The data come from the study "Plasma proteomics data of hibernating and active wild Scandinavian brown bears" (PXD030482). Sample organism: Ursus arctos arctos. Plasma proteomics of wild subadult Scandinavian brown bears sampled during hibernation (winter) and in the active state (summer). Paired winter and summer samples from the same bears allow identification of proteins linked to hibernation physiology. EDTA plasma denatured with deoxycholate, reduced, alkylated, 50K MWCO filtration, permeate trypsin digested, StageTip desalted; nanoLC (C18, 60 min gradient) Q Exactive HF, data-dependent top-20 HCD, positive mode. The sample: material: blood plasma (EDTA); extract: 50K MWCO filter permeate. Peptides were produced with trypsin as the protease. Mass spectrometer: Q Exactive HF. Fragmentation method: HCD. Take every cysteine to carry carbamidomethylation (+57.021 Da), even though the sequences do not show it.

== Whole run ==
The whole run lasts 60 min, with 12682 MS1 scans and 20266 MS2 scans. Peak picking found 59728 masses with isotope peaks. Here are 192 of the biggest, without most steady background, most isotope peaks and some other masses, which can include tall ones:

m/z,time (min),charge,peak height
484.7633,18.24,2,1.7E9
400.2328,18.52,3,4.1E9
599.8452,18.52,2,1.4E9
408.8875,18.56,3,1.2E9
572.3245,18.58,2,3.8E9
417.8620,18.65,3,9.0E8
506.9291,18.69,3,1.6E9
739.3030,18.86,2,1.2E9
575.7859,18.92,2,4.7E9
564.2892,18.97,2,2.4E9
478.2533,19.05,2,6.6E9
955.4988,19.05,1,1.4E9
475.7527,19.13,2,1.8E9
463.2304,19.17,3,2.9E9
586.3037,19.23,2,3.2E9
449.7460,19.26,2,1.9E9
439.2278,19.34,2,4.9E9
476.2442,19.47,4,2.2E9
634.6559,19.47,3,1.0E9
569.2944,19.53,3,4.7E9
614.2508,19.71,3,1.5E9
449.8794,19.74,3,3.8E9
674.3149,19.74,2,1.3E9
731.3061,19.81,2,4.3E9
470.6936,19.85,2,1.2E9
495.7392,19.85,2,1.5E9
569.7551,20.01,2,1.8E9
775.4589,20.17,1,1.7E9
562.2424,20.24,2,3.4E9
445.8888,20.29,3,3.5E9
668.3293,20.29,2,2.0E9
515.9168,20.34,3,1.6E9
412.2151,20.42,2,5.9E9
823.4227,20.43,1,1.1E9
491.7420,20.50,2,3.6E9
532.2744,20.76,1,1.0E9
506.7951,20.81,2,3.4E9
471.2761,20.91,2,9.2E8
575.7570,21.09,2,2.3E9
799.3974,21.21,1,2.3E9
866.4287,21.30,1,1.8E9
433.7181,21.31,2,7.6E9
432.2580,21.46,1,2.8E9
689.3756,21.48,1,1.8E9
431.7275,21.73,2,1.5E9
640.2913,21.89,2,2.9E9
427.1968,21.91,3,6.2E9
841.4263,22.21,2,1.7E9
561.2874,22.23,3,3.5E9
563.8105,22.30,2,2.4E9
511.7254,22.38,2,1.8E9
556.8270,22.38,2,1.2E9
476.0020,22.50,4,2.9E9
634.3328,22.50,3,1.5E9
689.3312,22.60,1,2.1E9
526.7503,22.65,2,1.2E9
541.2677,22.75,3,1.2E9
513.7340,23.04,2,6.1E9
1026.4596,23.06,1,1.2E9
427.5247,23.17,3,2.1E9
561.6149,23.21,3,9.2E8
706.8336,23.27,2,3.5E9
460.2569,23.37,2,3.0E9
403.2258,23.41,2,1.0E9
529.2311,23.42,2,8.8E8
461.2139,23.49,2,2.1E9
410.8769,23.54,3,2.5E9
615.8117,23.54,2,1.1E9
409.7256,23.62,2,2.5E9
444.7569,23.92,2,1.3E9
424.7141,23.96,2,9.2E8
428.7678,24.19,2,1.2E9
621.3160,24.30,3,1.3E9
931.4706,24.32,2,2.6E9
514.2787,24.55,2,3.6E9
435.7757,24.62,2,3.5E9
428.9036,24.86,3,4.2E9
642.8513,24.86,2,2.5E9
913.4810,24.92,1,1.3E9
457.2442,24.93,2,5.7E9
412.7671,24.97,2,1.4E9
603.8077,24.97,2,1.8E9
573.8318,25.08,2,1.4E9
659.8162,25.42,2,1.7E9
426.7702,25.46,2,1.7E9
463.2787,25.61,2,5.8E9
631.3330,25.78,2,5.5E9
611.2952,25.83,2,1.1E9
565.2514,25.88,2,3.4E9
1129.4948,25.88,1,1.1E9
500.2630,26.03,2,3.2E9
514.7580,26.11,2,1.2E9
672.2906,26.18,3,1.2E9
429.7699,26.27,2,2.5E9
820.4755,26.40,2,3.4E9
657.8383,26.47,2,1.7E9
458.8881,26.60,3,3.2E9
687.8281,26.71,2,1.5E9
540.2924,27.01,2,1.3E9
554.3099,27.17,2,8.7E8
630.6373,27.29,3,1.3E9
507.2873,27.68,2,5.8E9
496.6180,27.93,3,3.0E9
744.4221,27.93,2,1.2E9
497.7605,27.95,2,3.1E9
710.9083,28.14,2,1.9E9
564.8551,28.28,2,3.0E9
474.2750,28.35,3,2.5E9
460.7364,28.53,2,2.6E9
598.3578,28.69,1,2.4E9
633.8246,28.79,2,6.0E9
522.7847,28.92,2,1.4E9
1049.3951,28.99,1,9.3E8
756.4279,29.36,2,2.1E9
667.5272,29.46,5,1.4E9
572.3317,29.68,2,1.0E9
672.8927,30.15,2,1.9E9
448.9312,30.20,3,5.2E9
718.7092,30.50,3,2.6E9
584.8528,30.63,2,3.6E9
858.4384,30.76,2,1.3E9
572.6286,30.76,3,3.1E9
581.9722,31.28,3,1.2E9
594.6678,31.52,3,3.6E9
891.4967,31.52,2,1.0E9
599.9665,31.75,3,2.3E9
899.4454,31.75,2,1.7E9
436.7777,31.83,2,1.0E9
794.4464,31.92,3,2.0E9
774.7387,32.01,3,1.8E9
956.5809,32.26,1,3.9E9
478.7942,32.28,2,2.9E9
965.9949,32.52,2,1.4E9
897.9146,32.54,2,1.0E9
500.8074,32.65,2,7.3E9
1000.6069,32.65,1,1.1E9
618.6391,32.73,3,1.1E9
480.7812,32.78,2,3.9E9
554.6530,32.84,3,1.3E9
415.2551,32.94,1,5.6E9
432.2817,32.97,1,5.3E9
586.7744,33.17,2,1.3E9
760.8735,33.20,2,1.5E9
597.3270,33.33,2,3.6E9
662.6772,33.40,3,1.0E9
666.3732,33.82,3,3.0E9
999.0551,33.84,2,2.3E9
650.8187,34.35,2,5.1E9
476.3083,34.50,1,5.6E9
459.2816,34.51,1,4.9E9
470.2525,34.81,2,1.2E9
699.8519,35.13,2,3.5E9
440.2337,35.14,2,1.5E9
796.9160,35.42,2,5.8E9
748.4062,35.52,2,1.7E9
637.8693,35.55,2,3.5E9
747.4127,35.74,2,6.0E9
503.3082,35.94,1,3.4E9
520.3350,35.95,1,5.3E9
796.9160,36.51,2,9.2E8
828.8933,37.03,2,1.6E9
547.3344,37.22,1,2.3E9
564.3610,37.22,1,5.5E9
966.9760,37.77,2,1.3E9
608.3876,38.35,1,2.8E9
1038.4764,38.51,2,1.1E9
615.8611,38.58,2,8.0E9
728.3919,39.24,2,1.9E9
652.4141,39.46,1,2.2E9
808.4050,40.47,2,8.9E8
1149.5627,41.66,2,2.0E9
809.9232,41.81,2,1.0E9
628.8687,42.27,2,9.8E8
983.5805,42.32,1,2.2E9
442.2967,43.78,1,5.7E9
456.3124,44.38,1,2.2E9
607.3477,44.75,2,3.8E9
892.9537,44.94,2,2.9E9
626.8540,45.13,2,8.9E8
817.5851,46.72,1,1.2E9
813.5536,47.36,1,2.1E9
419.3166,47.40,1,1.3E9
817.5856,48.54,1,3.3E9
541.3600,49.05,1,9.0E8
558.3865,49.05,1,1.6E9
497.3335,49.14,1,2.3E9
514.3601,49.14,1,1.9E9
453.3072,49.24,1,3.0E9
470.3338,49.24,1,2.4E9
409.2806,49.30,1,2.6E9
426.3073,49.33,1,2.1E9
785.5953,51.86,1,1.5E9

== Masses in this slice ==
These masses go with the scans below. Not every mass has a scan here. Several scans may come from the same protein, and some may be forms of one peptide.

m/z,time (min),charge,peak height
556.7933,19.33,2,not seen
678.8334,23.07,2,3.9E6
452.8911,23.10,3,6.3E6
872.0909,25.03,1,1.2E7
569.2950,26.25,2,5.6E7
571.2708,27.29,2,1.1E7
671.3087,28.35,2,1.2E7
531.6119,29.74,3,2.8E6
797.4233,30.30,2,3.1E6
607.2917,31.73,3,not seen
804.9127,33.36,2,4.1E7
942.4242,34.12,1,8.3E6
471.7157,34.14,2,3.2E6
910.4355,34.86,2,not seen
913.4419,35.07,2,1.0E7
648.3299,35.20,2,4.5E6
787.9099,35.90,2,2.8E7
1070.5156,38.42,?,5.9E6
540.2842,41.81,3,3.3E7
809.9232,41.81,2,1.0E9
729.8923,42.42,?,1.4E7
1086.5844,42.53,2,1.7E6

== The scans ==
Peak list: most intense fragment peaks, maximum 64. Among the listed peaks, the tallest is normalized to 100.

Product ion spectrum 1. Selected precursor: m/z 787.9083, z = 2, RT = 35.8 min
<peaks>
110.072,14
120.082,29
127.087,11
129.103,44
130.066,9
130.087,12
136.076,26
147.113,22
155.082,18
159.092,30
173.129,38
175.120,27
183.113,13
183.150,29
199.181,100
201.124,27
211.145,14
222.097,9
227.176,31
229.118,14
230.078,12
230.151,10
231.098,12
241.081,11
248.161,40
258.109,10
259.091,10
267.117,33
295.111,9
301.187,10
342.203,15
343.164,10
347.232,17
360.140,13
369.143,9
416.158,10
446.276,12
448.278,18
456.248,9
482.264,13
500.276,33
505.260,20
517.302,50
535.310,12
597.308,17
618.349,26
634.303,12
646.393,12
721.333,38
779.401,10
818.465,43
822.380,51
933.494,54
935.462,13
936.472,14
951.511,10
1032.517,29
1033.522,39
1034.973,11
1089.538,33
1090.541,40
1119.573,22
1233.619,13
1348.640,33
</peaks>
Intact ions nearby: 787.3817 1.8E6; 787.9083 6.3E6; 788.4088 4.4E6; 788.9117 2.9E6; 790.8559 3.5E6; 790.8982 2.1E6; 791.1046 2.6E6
Annotated peaks: none
ID: unassigned

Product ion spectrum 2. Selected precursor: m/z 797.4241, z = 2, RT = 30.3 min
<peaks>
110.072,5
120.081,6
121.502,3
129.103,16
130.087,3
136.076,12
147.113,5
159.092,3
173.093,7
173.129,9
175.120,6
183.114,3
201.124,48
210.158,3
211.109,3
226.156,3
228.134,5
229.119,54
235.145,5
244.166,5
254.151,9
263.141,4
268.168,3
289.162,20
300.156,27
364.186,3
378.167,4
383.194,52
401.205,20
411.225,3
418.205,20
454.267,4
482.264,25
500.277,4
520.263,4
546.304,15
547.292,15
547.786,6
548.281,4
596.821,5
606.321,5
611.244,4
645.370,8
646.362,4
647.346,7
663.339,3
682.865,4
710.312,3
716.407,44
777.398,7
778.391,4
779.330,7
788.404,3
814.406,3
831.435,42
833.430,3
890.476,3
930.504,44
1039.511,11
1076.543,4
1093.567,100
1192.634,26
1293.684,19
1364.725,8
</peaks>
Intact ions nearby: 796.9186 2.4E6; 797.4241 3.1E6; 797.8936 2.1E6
Annotated peaks: 175.12 -> y1 +R, 289.16 -> y3 +GG, 418.21 -> y4 +E, 546.30 -> y5 +K, 645.37 -> y6 +V, 716.41 -> y7 +A, 831.44 -> y8 +D, 930.50 -> y9 +V, 1093.57 -> y10 +Y, 547.29 -> y10++, 1192.63 -> y11 +V, 596.82 -> y11++, 1293.68 -> y12 +T, 647.35 -> y12++, 1364.73 -> y13 +A, 682.87 -> y13++, 229.12 -> b2 +DL, 300.16 -> b3 +A, 401.21 -> b4 +T, 500.28 -> b5 +V, 663.34 -> b6 +Y, 814.41 -> y8-NH3, 1076.54 -> y10-NH3, 211.11 -> b2-H2O, 383.19 -> b4-H2O, 482.26 -> b5-H2O, 201.12 -> a2, 788.40 -> parent-NH3++, 173.09 -> internal AT, 235.15 -> internal VY-CO, 263.14 -> internal VY, 364.19 -> internal TVY, 378.17 -> internal YVD, 136.08 -> immonium Y
ID: DLATVYVDAVKEGGR isolated at M+1 - 99%

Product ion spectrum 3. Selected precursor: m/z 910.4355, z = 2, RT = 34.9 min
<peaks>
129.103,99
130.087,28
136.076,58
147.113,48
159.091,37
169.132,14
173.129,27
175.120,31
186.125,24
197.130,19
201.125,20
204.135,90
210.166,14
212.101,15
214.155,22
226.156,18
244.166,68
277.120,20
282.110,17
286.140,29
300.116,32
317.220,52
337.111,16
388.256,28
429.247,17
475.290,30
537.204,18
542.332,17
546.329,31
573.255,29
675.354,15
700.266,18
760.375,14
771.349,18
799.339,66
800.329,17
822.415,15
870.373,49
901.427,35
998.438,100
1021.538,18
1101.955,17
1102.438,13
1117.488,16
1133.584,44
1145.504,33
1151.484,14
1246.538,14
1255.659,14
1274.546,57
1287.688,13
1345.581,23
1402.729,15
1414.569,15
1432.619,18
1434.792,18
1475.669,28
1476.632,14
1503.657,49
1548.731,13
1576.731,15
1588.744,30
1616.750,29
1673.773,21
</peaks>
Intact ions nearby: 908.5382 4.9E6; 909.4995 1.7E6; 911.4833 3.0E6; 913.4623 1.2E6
Annotated peaks: 147.11 -> y1 +K, 204.14 -> y2 +G, 317.22 -> y3 +L, 388.26 -> y4 +A, 475.29 -> y5 +S, 546.33 -> y6 +A, 1021.54 -> y10, 537.20 -> b5, 700.27 -> b6 +Y, 799.34 -> b7 +V, 870.37 -> b8 +A, 998.44 -> b9 +Q, 1145.50 -> b10 +F, 573.26 -> b10++, 1274.55 -> b11 +E, 1345.58 -> b12 +A, 1432.62 -> b13 +S, 1503.66 -> b14 +A, 1616.75 -> b15 +L, 1673.77 -> b16 +G, 129.10 -> y1-H2O, 130.09 -> y1-NH3, 186.13 -> y2-H2O, 771.35 -> a7, 1588.74 -> a15, 901.43 -> parent-H2O++, 277.12 -> internal FE, 136.08 -> immonium Y
ID: EGGRDYVAQFEASALGK, carrying a sodium ion in place of a proton (+21.982 Da) at an undetermined site - 85%

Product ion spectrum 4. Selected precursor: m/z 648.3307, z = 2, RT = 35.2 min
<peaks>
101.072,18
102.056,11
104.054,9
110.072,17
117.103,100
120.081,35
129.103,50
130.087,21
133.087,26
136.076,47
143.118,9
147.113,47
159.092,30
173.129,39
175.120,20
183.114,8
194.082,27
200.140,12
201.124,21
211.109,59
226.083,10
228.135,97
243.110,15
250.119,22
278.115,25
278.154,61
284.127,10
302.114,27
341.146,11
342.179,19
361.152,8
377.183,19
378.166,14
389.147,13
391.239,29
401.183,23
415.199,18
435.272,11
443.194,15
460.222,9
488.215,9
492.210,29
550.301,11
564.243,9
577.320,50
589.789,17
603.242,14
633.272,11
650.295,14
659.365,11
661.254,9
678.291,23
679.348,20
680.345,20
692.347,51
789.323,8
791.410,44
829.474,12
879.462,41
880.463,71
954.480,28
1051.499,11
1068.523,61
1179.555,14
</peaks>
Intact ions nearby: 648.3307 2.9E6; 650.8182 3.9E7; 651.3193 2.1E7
Annotated peaks: 147.11 -> y1 +K, 278.15 -> y2 +M, 391.24 -> y3 +I, 577.32 -> y4 +W, 692.35 -> y5 +D, 791.41 -> y6 +V, 954.48 -> y7 +Y, 1068.52 -> y8 +N, 228.14 -> b2 +VQ, 342.18 -> b3 +N, 129.10 -> y1-H2O, 130.09 -> y1-NH3, 1051.50 -> y8-NH3, 1179.56 -> y9-NH3, 589.79 -> y9-H2O++, 211.11 -> b2-NH3, 488.22 -> b4-NH3, 200.14 -> a2, 243.11 -> internal QN, 250.12 -> internal NY-CO, 278.12 -> internal NY, 302.11 -> internal DW, 377.18 -> internal NYV, 378.17 -> internal YVD, 401.18 -> internal VDW, 415.20 -> internal DWI, 492.21 -> internal NYVD, 564.24 -> internal YVDW, 101.07 -> immonium Q, 104.05 -> immonium M, 136.08 -> immonium Y, 159.09 -> immonium W
ID: VQNYVDWIMK - 99%

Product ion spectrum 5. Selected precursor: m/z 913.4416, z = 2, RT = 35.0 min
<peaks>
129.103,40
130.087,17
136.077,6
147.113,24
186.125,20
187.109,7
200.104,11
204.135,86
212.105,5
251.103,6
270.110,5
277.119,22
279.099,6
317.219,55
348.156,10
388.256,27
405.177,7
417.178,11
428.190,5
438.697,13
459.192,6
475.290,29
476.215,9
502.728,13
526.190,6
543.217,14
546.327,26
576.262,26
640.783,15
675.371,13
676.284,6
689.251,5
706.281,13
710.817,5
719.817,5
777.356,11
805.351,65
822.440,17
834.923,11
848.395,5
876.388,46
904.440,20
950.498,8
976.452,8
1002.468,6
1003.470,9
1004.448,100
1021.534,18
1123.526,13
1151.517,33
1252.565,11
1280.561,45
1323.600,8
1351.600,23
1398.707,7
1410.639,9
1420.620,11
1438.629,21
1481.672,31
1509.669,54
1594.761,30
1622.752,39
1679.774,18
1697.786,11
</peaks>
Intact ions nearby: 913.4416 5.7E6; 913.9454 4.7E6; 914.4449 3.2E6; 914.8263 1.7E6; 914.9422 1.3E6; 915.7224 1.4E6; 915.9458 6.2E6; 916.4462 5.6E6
Relative to scan 3, the neutral mass is about 6.01 Da heavier. Shared peaks include that scan's y1, y2, y3, y4, y5, y6 and y10. Shifted by that mass: that scan's b5 to 543.22, b6 to 706.28, b7 to 805.35, b8 to 876.39, b9 to 1004.45.
Annotated peaks: 147.11 -> y1 +K, 204.14 -> y2 +G, 317.22 -> y3 +L, 388.26 -> y4 +A, 475.29 -> y5 +S, 546.33 -> y6 +A, 675.37 -> y7 +E, 822.44 -> y8 +F, 950.50 -> y9 +Q, 1021.53 -> y10 +A, 1398.71 -> y13 +DYV, 834.92 -> y16++ +GGR, 428.19 -> b4, 543.22 -> b5 +D, 706.28 -> b6 +Y, 805.35 -> b7 +V, 876.39 -> b8 +A, 438.70 -> b8++, 1004.45 -> b9 +Q, 502.73 -> b9++, 1151.52 -> b10 +F, 576.26 -> b10++, 1280.56 -> b11 +E, 640.78 -> b11++, 1351.60 -> b12 +A, 1438.63 -> b13 +S, 719.82 -> b13++, 1509.67 -> b14 +A, 1622.75 -> b15 +L, 1679.77 -> b16 +G, 129.10 -> y1-H2O, 130.09 -> y1-NH3, 186.13 -> y2-H2O, 187.11 -> y2-NH3, 526.19 -> b5-NH3, 689.25 -> b6-NH3, 1420.62 -> b13-H2O, 710.82 -> b13-H2O++, 777.36 -> a7, 848.40 -> a8, 976.45 -> a9, 1123.53 -> a10, 1252.57 -> a11, 1323.60 -> a12, 1410.64 -> a13, 1481.67 -> a14, 1594.76 -> a15, 904.44 -> parent-H2O++, 200.10 -> internal AQ, 251.10 -> internal DY-CO, 277.12 -> internal FE, 279.10 -> internal DY, 348.16 -> internal FEA, 405.18 -> internal QFE, 476.22 -> internal AQFE, 136.08 -> immonium Y
ID: (fo)-EGGRDYVAQFEASALGK - 80%

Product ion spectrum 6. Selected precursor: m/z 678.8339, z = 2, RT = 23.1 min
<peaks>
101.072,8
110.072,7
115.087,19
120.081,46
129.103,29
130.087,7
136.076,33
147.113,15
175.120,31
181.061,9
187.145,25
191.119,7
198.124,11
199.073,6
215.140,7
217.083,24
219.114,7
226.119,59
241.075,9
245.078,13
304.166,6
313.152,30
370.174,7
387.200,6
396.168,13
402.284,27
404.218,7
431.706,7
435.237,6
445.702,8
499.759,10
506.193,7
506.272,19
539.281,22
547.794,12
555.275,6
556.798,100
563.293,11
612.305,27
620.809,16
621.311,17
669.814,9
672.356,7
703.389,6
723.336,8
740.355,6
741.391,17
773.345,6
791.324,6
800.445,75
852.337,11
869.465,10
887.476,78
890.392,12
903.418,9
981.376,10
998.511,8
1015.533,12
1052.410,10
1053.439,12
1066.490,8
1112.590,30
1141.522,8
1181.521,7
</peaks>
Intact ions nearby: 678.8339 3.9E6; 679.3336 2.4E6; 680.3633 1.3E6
Annotated peaks: 147.11 -> y1 +K, 402.28 -> y3 +RV, 703.39 -> y5 +WD, 800.45 -> y6 +P, 887.48 -> y7 +S, 1015.53 -> y8 +Q, 1112.59 -> y9 +P, 556.80 -> y9++, 245.08 -> b2 +DE, 129.10 -> y1-H2O, 130.09 -> y1-NH3, 869.47 -> y7-H2O, 435.24 -> y7-H2O++, 998.51 -> y8-NH3, 499.76 -> y8-NH3++, 547.79 -> y9-H2O++, 217.08 -> a2, 198.12 -> internal PQ-CO, 226.12 -> internal PQ, 313.15 -> internal PQS, 101.07 -> immonium Q
ID: DEPQSPWDRVK - 99%

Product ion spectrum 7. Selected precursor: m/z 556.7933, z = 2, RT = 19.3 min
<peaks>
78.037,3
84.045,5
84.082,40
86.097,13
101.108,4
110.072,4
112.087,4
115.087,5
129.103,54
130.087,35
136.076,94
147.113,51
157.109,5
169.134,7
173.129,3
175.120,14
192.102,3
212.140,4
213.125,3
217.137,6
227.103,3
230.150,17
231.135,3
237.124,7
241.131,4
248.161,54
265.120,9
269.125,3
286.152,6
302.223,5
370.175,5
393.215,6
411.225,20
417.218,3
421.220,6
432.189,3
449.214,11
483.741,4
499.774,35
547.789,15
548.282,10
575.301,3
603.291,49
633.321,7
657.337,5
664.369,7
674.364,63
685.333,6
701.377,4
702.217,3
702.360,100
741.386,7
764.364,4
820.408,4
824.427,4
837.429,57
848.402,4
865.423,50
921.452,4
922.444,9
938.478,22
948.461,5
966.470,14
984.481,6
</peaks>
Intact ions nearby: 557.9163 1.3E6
Annotated peaks: 147.11 -> y1 +K, 248.16 -> y2 +T, 411.23 -> y3 +Y, 664.37 -> y6 +PGV, 286.15 -> b2 +RE, 449.21 -> b3 +Y, 603.29 -> b5 +PG, 702.36 -> b6 +V, 865.42 -> b7 +Y, 966.47 -> b8 +T, 483.74 -> b8++, 129.10 -> y1-H2O, 130.09 -> y1-NH3, 230.15 -> y2-H2O, 231.14 -> y2-NH3, 393.22 -> y3-H2O, 269.13 -> b2-NH3, 432.19 -> b3-NH3, 685.33 -> b6-NH3, 848.40 -> b7-NH3, 948.46 -> b8-H2O, 421.22 -> a3, 674.36 -> a6, 837.43 -> a7, 938.48 -> a8, 547.79 -> parent-H2O++, 548.28 -> parent-NH3++, 237.12 -> internal YT-CO, 265.12 -> internal YT, 417.22 -> internal YPGV, 84.05 -> immonium E-H2O, 84.08 -> immonium K-NH3, 101.11 -> immonium K, 112.09 -> immonium R-NH3, 136.08 -> immonium Y
ID: REYPGVYTK - 99%

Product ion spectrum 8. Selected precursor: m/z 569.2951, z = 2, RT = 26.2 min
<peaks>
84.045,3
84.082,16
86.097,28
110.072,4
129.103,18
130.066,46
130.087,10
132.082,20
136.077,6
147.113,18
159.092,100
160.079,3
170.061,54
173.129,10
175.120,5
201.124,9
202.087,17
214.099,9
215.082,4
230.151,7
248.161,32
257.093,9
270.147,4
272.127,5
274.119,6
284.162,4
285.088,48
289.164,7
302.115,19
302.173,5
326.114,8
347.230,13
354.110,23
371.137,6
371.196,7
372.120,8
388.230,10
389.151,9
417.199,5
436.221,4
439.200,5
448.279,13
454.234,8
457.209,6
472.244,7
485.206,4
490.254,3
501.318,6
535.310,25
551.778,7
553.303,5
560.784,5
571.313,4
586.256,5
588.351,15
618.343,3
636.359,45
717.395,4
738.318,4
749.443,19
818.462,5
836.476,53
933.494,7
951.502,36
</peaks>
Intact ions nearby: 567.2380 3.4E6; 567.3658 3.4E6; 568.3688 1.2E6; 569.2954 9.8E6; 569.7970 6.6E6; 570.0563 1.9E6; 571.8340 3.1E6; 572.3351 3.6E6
Annotated peaks: 147.11 -> y1 +K, 248.16 -> y2 +T, 347.23 -> y3 +V, 448.28 -> y4 +T, 535.31 -> y5 +S, 636.36 -> y6 +T, 749.44 -> y7 +L, 836.48 -> y8 +S, 951.50 -> y9 +D, 302.12 -> b2 +WD, 389.15 -> b3 +S, 129.10 -> y1-H2O, 130.09 -> y1-NH3, 230.15 -> y2-H2O, 618.34 -> y6-H2O, 818.46 -> y8-H2O, 933.49 -> y9-H2O, 371.14 -> b3-H2O, 274.12 -> a2, 560.78 -> parent-NH3++, 173.13 -> internal SL-CO, 201.12 -> internal SL, 284.16 -> internal SLT-H2O, 302.17 -> internal SLT, 417.20 -> internal DSLT, 84.08 -> immonium K-NH3, 86.10 -> immonium L/I, 159.09 -> immonium W
ID: WDSLTSTVTK - 99%

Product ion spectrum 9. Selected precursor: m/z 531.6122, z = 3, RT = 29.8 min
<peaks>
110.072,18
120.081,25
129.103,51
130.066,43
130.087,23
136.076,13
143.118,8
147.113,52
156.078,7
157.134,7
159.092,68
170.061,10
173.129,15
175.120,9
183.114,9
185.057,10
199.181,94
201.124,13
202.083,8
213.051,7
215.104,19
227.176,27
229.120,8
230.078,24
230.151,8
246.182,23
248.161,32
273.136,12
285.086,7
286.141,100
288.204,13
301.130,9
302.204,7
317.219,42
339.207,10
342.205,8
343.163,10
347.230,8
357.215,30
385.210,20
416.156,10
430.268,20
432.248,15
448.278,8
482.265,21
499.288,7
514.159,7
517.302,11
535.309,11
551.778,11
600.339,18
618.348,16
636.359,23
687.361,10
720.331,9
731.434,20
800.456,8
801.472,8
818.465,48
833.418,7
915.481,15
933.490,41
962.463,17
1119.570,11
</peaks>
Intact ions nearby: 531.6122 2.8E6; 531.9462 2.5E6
Against scan 8, the neutral mass is about 455.24 Da heavier. The peaks in common include that scan's y1, y2, y3, y4, y5 and y6.
Annotated peaks: 147.11 -> y1 +K, 248.16 -> y2 +T, 347.23 -> y3 +V, 448.28 -> y4 +T, 535.31 -> y5 +S, 636.36 -> y6 +T, 227.18 -> b2 +LL, 342.21 -> b3 +D, 129.10 -> y1-H2O, 130.09 -> y1-NH3, 230.15 -> y2-H2O, 430.27 -> y4-H2O, 517.30 -> y5-H2O, 618.35 -> y6-H2O, 731.43 -> y7-H2O, 818.47 -> y8-H2O, 933.49 -> y9-H2O, 1119.57 -> y10-H2O, 199.18 -> a2, 173.13 -> internal SL-CO, 183.11 -> internal SL-H2O, 201.12 -> internal SL, 202.08 -> internal DN-CO, 229.12 -> internal LD, 230.08 -> internal DN, 273.14 -> internal NW-CO, 301.13 -> internal NW, 343.16 -> internal LDN, 416.16 -> internal DNW, 159.09 -> immonium W
ID: LLDNWDSLTSTVTK - 99%

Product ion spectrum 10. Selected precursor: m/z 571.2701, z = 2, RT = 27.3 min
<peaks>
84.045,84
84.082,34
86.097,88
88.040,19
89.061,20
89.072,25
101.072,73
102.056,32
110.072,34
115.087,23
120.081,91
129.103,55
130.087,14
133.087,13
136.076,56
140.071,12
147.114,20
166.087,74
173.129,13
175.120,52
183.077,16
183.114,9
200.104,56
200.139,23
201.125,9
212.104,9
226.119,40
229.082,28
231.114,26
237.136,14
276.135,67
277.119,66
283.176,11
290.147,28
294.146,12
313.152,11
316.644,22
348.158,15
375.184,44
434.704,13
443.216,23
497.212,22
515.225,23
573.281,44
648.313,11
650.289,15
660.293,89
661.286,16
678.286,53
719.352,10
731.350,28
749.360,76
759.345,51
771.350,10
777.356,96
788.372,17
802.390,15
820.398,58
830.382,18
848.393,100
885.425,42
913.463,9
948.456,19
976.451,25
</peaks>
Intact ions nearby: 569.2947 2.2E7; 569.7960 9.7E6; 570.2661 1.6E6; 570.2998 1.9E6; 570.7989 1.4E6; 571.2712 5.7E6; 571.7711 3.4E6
Annotated peaks: 166.09 -> y1 +F, 294.15 -> y2 +Q, 515.23 -> b5, 678.29 -> b6 +Y, 777.36 -> b7 +V, 848.39 -> b8 +A, 976.45 -> b9 +Q, 276.14 -> y2-H2O, 277.12 -> y2-NH3, 348.16 -> y3-NH3, 497.21 -> b5-H2O, 759.35 -> b7-H2O, 830.38 -> b8-H2O, 102.06 -> a1, 650.29 -> a6, 749.36 -> a7, 820.40 -> a8, 948.46 -> a9, 84.05 -> immonium E-H2O, 88.04 -> immonium D, 101.07 -> immonium Q, 120.08 -> immonium F, 136.08 -> immonium Y
ID: EGGRDYVAQF - 99%

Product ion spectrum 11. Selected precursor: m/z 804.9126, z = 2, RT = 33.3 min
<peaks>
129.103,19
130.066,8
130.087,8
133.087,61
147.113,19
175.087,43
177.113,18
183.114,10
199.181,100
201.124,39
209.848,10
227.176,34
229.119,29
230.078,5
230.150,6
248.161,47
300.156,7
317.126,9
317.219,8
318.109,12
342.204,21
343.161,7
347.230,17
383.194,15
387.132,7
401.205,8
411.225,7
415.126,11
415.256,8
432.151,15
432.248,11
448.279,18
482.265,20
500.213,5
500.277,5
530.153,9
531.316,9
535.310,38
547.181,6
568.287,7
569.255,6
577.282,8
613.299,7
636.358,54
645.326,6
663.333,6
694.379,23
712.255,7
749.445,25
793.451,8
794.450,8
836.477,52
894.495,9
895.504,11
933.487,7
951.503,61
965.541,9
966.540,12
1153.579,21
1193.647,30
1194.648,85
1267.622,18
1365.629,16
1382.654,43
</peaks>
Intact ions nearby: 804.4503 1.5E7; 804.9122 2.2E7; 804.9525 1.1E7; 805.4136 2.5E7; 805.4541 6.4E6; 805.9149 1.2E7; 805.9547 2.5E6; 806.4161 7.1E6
Against scan 9, the neutral mass is about 16.00 Da heavier. The peaks in common include scan 9's b2, b3, y1, y2, y3, y4, y5 and y6.
Annotated peaks: 147.11 -> y1 +K, 248.16 -> y2 +T, 347.23 -> y3 +V, 448.28 -> y4 +T, 535.31 -> y5 +S, 636.36 -> y6 +T, 749.45 -> y7 +L, 836.48 -> y8 +S, 951.50 -> y9 +D, 1153.58 -> y10 +W(ox), 1267.62 -> y11 +N, 1382.65 -> y12 +D, 227.18 -> b2 +LL, 342.20 -> b3 +D, 129.10 -> y1-H2O, 130.09 -> y1-NH3, 230.15 -> y2-H2O, 933.49 -> y9-H2O, 568.29 -> y10-H2O++, 1365.63 -> y12-NH3, 199.18 -> a2, 183.11 -> internal SL-H2O, 201.12 -> internal SL, 229.12 -> internal LD, 230.08 -> internal DN, 317.13 -> internal NW(ox), 318.11 -> internal W(ox)D, 343.16 -> internal LDN, 432.15 -> internal DNW(ox), 547.18 -> internal DNW(ox)D
ID: LLDNW(ox)DSLTSTVTK - 90%

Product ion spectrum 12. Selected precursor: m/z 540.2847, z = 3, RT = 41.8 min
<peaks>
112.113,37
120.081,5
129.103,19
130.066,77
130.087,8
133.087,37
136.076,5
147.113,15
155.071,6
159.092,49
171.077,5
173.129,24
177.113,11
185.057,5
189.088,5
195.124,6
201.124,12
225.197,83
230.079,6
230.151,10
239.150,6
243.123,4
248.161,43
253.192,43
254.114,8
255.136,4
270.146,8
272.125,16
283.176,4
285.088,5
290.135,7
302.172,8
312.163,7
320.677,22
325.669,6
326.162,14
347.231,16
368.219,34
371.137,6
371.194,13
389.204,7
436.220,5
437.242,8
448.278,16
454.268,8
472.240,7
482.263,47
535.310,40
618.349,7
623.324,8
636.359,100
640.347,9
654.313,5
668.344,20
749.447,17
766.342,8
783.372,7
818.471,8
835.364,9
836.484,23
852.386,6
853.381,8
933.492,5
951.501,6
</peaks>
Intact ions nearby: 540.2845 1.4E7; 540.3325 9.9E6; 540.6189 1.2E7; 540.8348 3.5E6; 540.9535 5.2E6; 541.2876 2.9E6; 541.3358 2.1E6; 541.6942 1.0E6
Against scan 9, the neutral mass is about 26.02 Da heavier. Recurring here: scan 9's y1, y2, y3, y4, y5 and y6. Shifted by that mass: that scan's b2 to 253.19, b3 to 368.22.
Annotated peaks: 147.11 -> y1 +K, 248.16 -> y2 +T, 347.23 -> y3 +V, 448.28 -> y4 +T, 535.31 -> y5 +S, 636.36 -> y6 +T, 749.45 -> y7 +L, 951.50 -> y9 +DS, 253.19 -> b2 +(+26)-LL, 368.22 -> b3 +D, 482.26 -> b4 +N, 668.34 -> b5 +W, 783.37 -> b6 +D, 129.10 -> y1-H2O, 130.09 -> y1-NH3, 230.15 -> y2-H2O, 618.35 -> y6-H2O, 818.47 -> y8-H2O, 933.49 -> y9-H2O, 766.34 -> b6-NH3, 852.39 -> b7-H2O, 853.38 -> b7-NH3, 112.11 -> a1, 225.20 -> a2, 454.27 -> a4, 640.35 -> a5, 171.08 -> internal TS-H2O, 173.13 -> internal SL-CO, 189.09 -> internal TS, 201.12 -> internal SL, 230.08 -> internal DN, 272.13 -> internal TST-H2O, 290.14 -> internal TST, 302.17 -> internal SLT, 389.20 -> internal SLTS, 159.09 -> immonium W
ID: (+26)-LLDNWDSLTSTVTK - 85%

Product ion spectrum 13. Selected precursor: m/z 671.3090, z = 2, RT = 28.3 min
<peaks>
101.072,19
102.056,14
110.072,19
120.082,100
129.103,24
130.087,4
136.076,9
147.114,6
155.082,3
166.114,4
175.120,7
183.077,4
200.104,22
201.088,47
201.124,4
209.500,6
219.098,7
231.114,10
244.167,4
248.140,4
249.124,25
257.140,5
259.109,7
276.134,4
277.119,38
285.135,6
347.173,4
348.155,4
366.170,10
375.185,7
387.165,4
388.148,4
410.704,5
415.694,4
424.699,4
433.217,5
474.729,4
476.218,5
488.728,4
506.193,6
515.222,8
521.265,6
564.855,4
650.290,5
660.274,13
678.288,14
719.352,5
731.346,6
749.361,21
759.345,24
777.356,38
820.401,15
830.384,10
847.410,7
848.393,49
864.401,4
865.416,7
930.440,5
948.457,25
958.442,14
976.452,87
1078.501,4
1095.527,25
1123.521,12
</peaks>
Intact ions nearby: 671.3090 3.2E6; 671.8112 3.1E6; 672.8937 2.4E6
Relative to scan 10, this peptide measures about 200.08 Da heavier. The peaks in common include that scan's b5, b6, b7, b8 and b9. Moved by the same mass: that scan's y1 to 366.17 (y3 here).
Annotated peaks: 219.10 -> y2 +EA, 366.17 -> y3 +F, 515.22 -> b5, 678.29 -> b6 +Y, 777.36 -> b7 +V, 848.39 -> b8 +A, 424.70 -> b8++, 976.45 -> b9 +Q, 488.73 -> b9++, 1123.52 -> b10 +F, 201.09 -> y2-H2O, 348.16 -> y3-H2O, 476.22 -> y4-H2O, 660.27 -> b6-H2O, 759.35 -> b7-H2O, 830.38 -> b8-H2O, 415.69 -> b8-H2O++, 958.44 -> b9-H2O, 102.06 -> a1, 650.29 -> a6, 749.36 -> a7, 820.40 -> a8, 948.46 -> a9, 1095.53 -> a10, 200.10 -> internal AQ, 248.14 -> internal QF-CO, 249.12 -> internal FE-CO, 259.11 -> internal FE-H2O, 276.13 -> internal QF, 277.12 -> internal FE, 347.17 -> internal AQF, 101.07 -> immonium Q, 120.08 -> immonium F, 136.08 -> immonium Y
ID: EGGRDYVAQFEA - 99%

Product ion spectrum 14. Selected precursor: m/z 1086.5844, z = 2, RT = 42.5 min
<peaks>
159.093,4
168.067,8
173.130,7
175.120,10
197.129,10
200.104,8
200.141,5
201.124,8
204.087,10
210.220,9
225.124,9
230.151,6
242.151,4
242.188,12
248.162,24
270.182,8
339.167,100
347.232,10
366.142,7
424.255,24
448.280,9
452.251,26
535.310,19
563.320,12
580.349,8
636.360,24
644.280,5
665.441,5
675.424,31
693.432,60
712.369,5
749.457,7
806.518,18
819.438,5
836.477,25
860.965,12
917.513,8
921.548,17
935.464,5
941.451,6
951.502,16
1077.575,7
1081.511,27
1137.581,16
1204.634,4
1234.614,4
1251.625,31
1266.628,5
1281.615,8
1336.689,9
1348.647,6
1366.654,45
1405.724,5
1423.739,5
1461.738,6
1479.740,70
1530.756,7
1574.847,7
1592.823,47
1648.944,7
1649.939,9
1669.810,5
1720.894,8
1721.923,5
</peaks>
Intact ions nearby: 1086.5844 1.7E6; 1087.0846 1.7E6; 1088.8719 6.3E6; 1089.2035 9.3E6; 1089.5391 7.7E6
Compared with scan 9, the neutral mass is about 579.34 Da heavier. Recurring here: that scan's y2, y3, y4, y5 and y6. Shifted by that mass: scan 9's b2 to 806.52 (b7 here), b3 to 921.55 (b8 here).
Annotated peaks: 248.16 -> y2 +TK, 347.23 -> y3 +V, 448.28 -> y4 +T, 535.31 -> y5 +S, 636.36 -> y6 +T, 836.48 -> y8 +SL, 951.50 -> y9 +D, 1137.58 -> y10 +W, 1251.63 -> y11 +N, 1366.65 -> y12 +D, 1479.74 -> y13 +L, 1592.82 -> y14 +L, 860.97 -> y15++ +K, 917.51 -> y16++ +L, 225.12 -> b2 +(pyro)-QL, 339.17 -> b3 +N, 452.25 -> b4 +L, 580.35 -> b5 +K, 693.43 -> b6 +L, 806.52 -> b7 +L, 921.55 -> b8 +D, 1336.69 -> b11 +NWD, 1423.74 -> b12 +S, 712.37 -> b12++, 819.44 -> b14++ +LT, 230.15 -> y2-H2O, 1234.61 -> y11-NH3, 1348.65 -> y12-H2O, 1461.74 -> y13-H2O, 563.32 -> b5-NH3, 675.42 -> b6-H2O, 1204.63 -> b10-NH3, 1405.72 -> b12-H2O, 197.13 -> a2, 424.26 -> a4, 665.44 -> a6, 1077.58 -> parent-H2O++, 173.13 -> internal SL-CO, 201.12 -> internal SL, 242.19 -> internal LK, 159.09 -> immonium W
ID: (pyro)-QLNLKLLDNWDSLTSTVTK - 99%

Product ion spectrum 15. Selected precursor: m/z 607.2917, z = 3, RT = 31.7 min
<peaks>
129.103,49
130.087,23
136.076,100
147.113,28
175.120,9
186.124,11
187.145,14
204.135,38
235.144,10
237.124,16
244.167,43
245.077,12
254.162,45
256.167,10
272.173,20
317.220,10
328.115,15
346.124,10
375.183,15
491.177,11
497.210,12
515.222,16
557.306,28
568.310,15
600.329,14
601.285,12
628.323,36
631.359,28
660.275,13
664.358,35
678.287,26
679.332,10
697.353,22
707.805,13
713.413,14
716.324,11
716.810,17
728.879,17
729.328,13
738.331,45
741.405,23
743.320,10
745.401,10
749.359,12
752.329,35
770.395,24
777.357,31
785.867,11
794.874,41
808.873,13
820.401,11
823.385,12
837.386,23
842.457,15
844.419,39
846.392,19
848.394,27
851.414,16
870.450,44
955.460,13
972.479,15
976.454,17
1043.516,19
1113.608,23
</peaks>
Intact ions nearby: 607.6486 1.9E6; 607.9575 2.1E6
The same neutral mass as scan 3, in a different charge state, but 3 min earlier. A modification may sit on another residue here, which would move the fragments between the two sites. Recurring here: scan 3's y1, y2 and y3.
Annotated peaks: 147.11 -> y1 +K, 204.14 -> y2 +G, 317.22 -> y3 +L, 697.35 -> y7, 844.42 -> y8 +F, 972.48 -> y9 +Q, 1043.52 -> y10 +A, 515.22 -> b5, 678.29 -> b6 +Y, 777.36 -> b7 +V, 848.39 -> b8 +A, 976.45 -> b9 +Q, 716.81 -> b13++, 752.33 -> b14++ +A, 808.87 -> b15++ +L, 837.39 -> b16++ +G, 129.10 -> y1-H2O, 130.09 -> y1-NH3, 186.12 -> y2-H2O, 955.46 -> y9-NH3, 497.21 -> b5-H2O, 660.28 -> b6-H2O, 707.81 -> b13-H2O++, 743.32 -> b14-H2O++, 749.36 -> a7, 820.40 -> a8, 601.29 -> parent-H2O+++, 136.08 -> immonium Y
ID: EGGRDYVAQFEASALGK with a sodium ion in place of a proton (+21.982 Da); the site is not settled - 90%

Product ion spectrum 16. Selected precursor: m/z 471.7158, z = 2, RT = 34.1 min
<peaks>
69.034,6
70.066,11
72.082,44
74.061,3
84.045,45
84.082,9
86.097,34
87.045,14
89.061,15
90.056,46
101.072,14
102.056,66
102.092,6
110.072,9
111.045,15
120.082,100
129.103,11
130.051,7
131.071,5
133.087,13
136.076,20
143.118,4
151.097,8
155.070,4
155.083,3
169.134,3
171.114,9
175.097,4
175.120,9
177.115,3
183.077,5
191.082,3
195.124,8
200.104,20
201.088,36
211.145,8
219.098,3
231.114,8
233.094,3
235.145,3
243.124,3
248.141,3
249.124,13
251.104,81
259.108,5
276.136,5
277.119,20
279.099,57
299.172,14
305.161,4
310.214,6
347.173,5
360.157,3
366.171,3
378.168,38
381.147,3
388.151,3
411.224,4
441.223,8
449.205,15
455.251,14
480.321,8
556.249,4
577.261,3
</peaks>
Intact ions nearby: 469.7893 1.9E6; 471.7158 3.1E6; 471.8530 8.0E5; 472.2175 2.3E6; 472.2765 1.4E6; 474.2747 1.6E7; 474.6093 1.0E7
Compared with scan 13, the neutral mass is about 399.19 Da lighter. The peaks in common include scan 13's y2 and y3. Moved by the same mass: scan 13's b6 to 279.10 (b2 here), b7 to 378.17 (b3 here), b8 to 449.21 (b4 here), b9 to 577.26 (b5 here).
Annotated peaks: 90.06 -> y1 +A, 219.10 -> y2 +E, 366.17 -> y3 +F, 279.10 -> b2 +DY, 378.17 -> b3 +V, 449.21 -> b4 +A, 577.26 -> b5 +Q, 201.09 -> y2-H2O, 360.16 -> b3-H2O, 251.10 -> a2, 143.12 -> internal VA-CO, 171.11 -> internal VA, 200.10 -> internal AQ, 248.14 -> internal QF-CO, 249.12 -> internal FE-CO, 259.11 -> internal FE-H2O, 276.14 -> internal QF, 277.12 -> internal FE, 299.17 -> internal VAQ, 347.17 -> internal AQF, 72.08 -> immonium V, 84.05 -> immonium E-H2O, 101.07 -> immonium Q, 102.06 -> immonium E, 120.08 -> immonium F, 136.08 -> immonium Y
ID: DYVAQFEA - 98%

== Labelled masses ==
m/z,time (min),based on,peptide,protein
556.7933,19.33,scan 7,REYPGVYTK,KLKB1
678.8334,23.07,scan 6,DEPQSPWDRVK,APOA1
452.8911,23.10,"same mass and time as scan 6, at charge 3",DEPQSPWDRVK,APOA1
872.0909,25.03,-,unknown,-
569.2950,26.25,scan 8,WDSLTSTVTK,APOA1
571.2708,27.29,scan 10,EGGRDYVAQF,APOA1
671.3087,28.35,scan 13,EGGRDYVAQFEA,APOA1
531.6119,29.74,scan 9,LLDNWDSLTSTVTK,APOA1
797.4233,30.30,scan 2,DLATVYVDAVKEGGR isolated at M+1,APOA1
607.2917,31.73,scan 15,EGGRDYVAQFEASALGK with a sodium ion in place of a proton (+21.982 Da); the site is not settled,APOA1
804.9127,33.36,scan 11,LLDNW(ox)DSLTSTVTK,APOA1
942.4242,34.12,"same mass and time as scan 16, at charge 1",DYVAQFEA,APOA1
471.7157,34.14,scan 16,DYVAQFEA,APOA1
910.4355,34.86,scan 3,EGGRDYVAQFEASALGK with a sodium ion in place of a proton (+21.982 Da) (unlocalised),APOA1
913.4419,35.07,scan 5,(fo)-EGGRDYVAQFEASALGK (uncertain),"APOA1, if the peptide is right"
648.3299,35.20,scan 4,VQNYVDWIMK,C1S
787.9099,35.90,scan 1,unknown,-
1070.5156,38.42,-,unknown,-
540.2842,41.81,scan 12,(+26)-LLDNWDSLTSTVTK,APOA1
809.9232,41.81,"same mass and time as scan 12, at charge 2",(+26)-LLDNWDSLTSTVTK,APOA1
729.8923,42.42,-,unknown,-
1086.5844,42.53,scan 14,(pyro)-QLNLKLLDNWDSLTSTVTK,APOA1

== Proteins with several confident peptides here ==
- Scans 2, 3, 6, 8, 9, 10, 11, 12, 13, 14, 15 and 16: 9 peptides of Apolipoprotein A-I (APOA1, A0A452S0P0, Ursus americanus). These scans cover residues 25-82 of its 266 residues. Scan 5 may belong here too.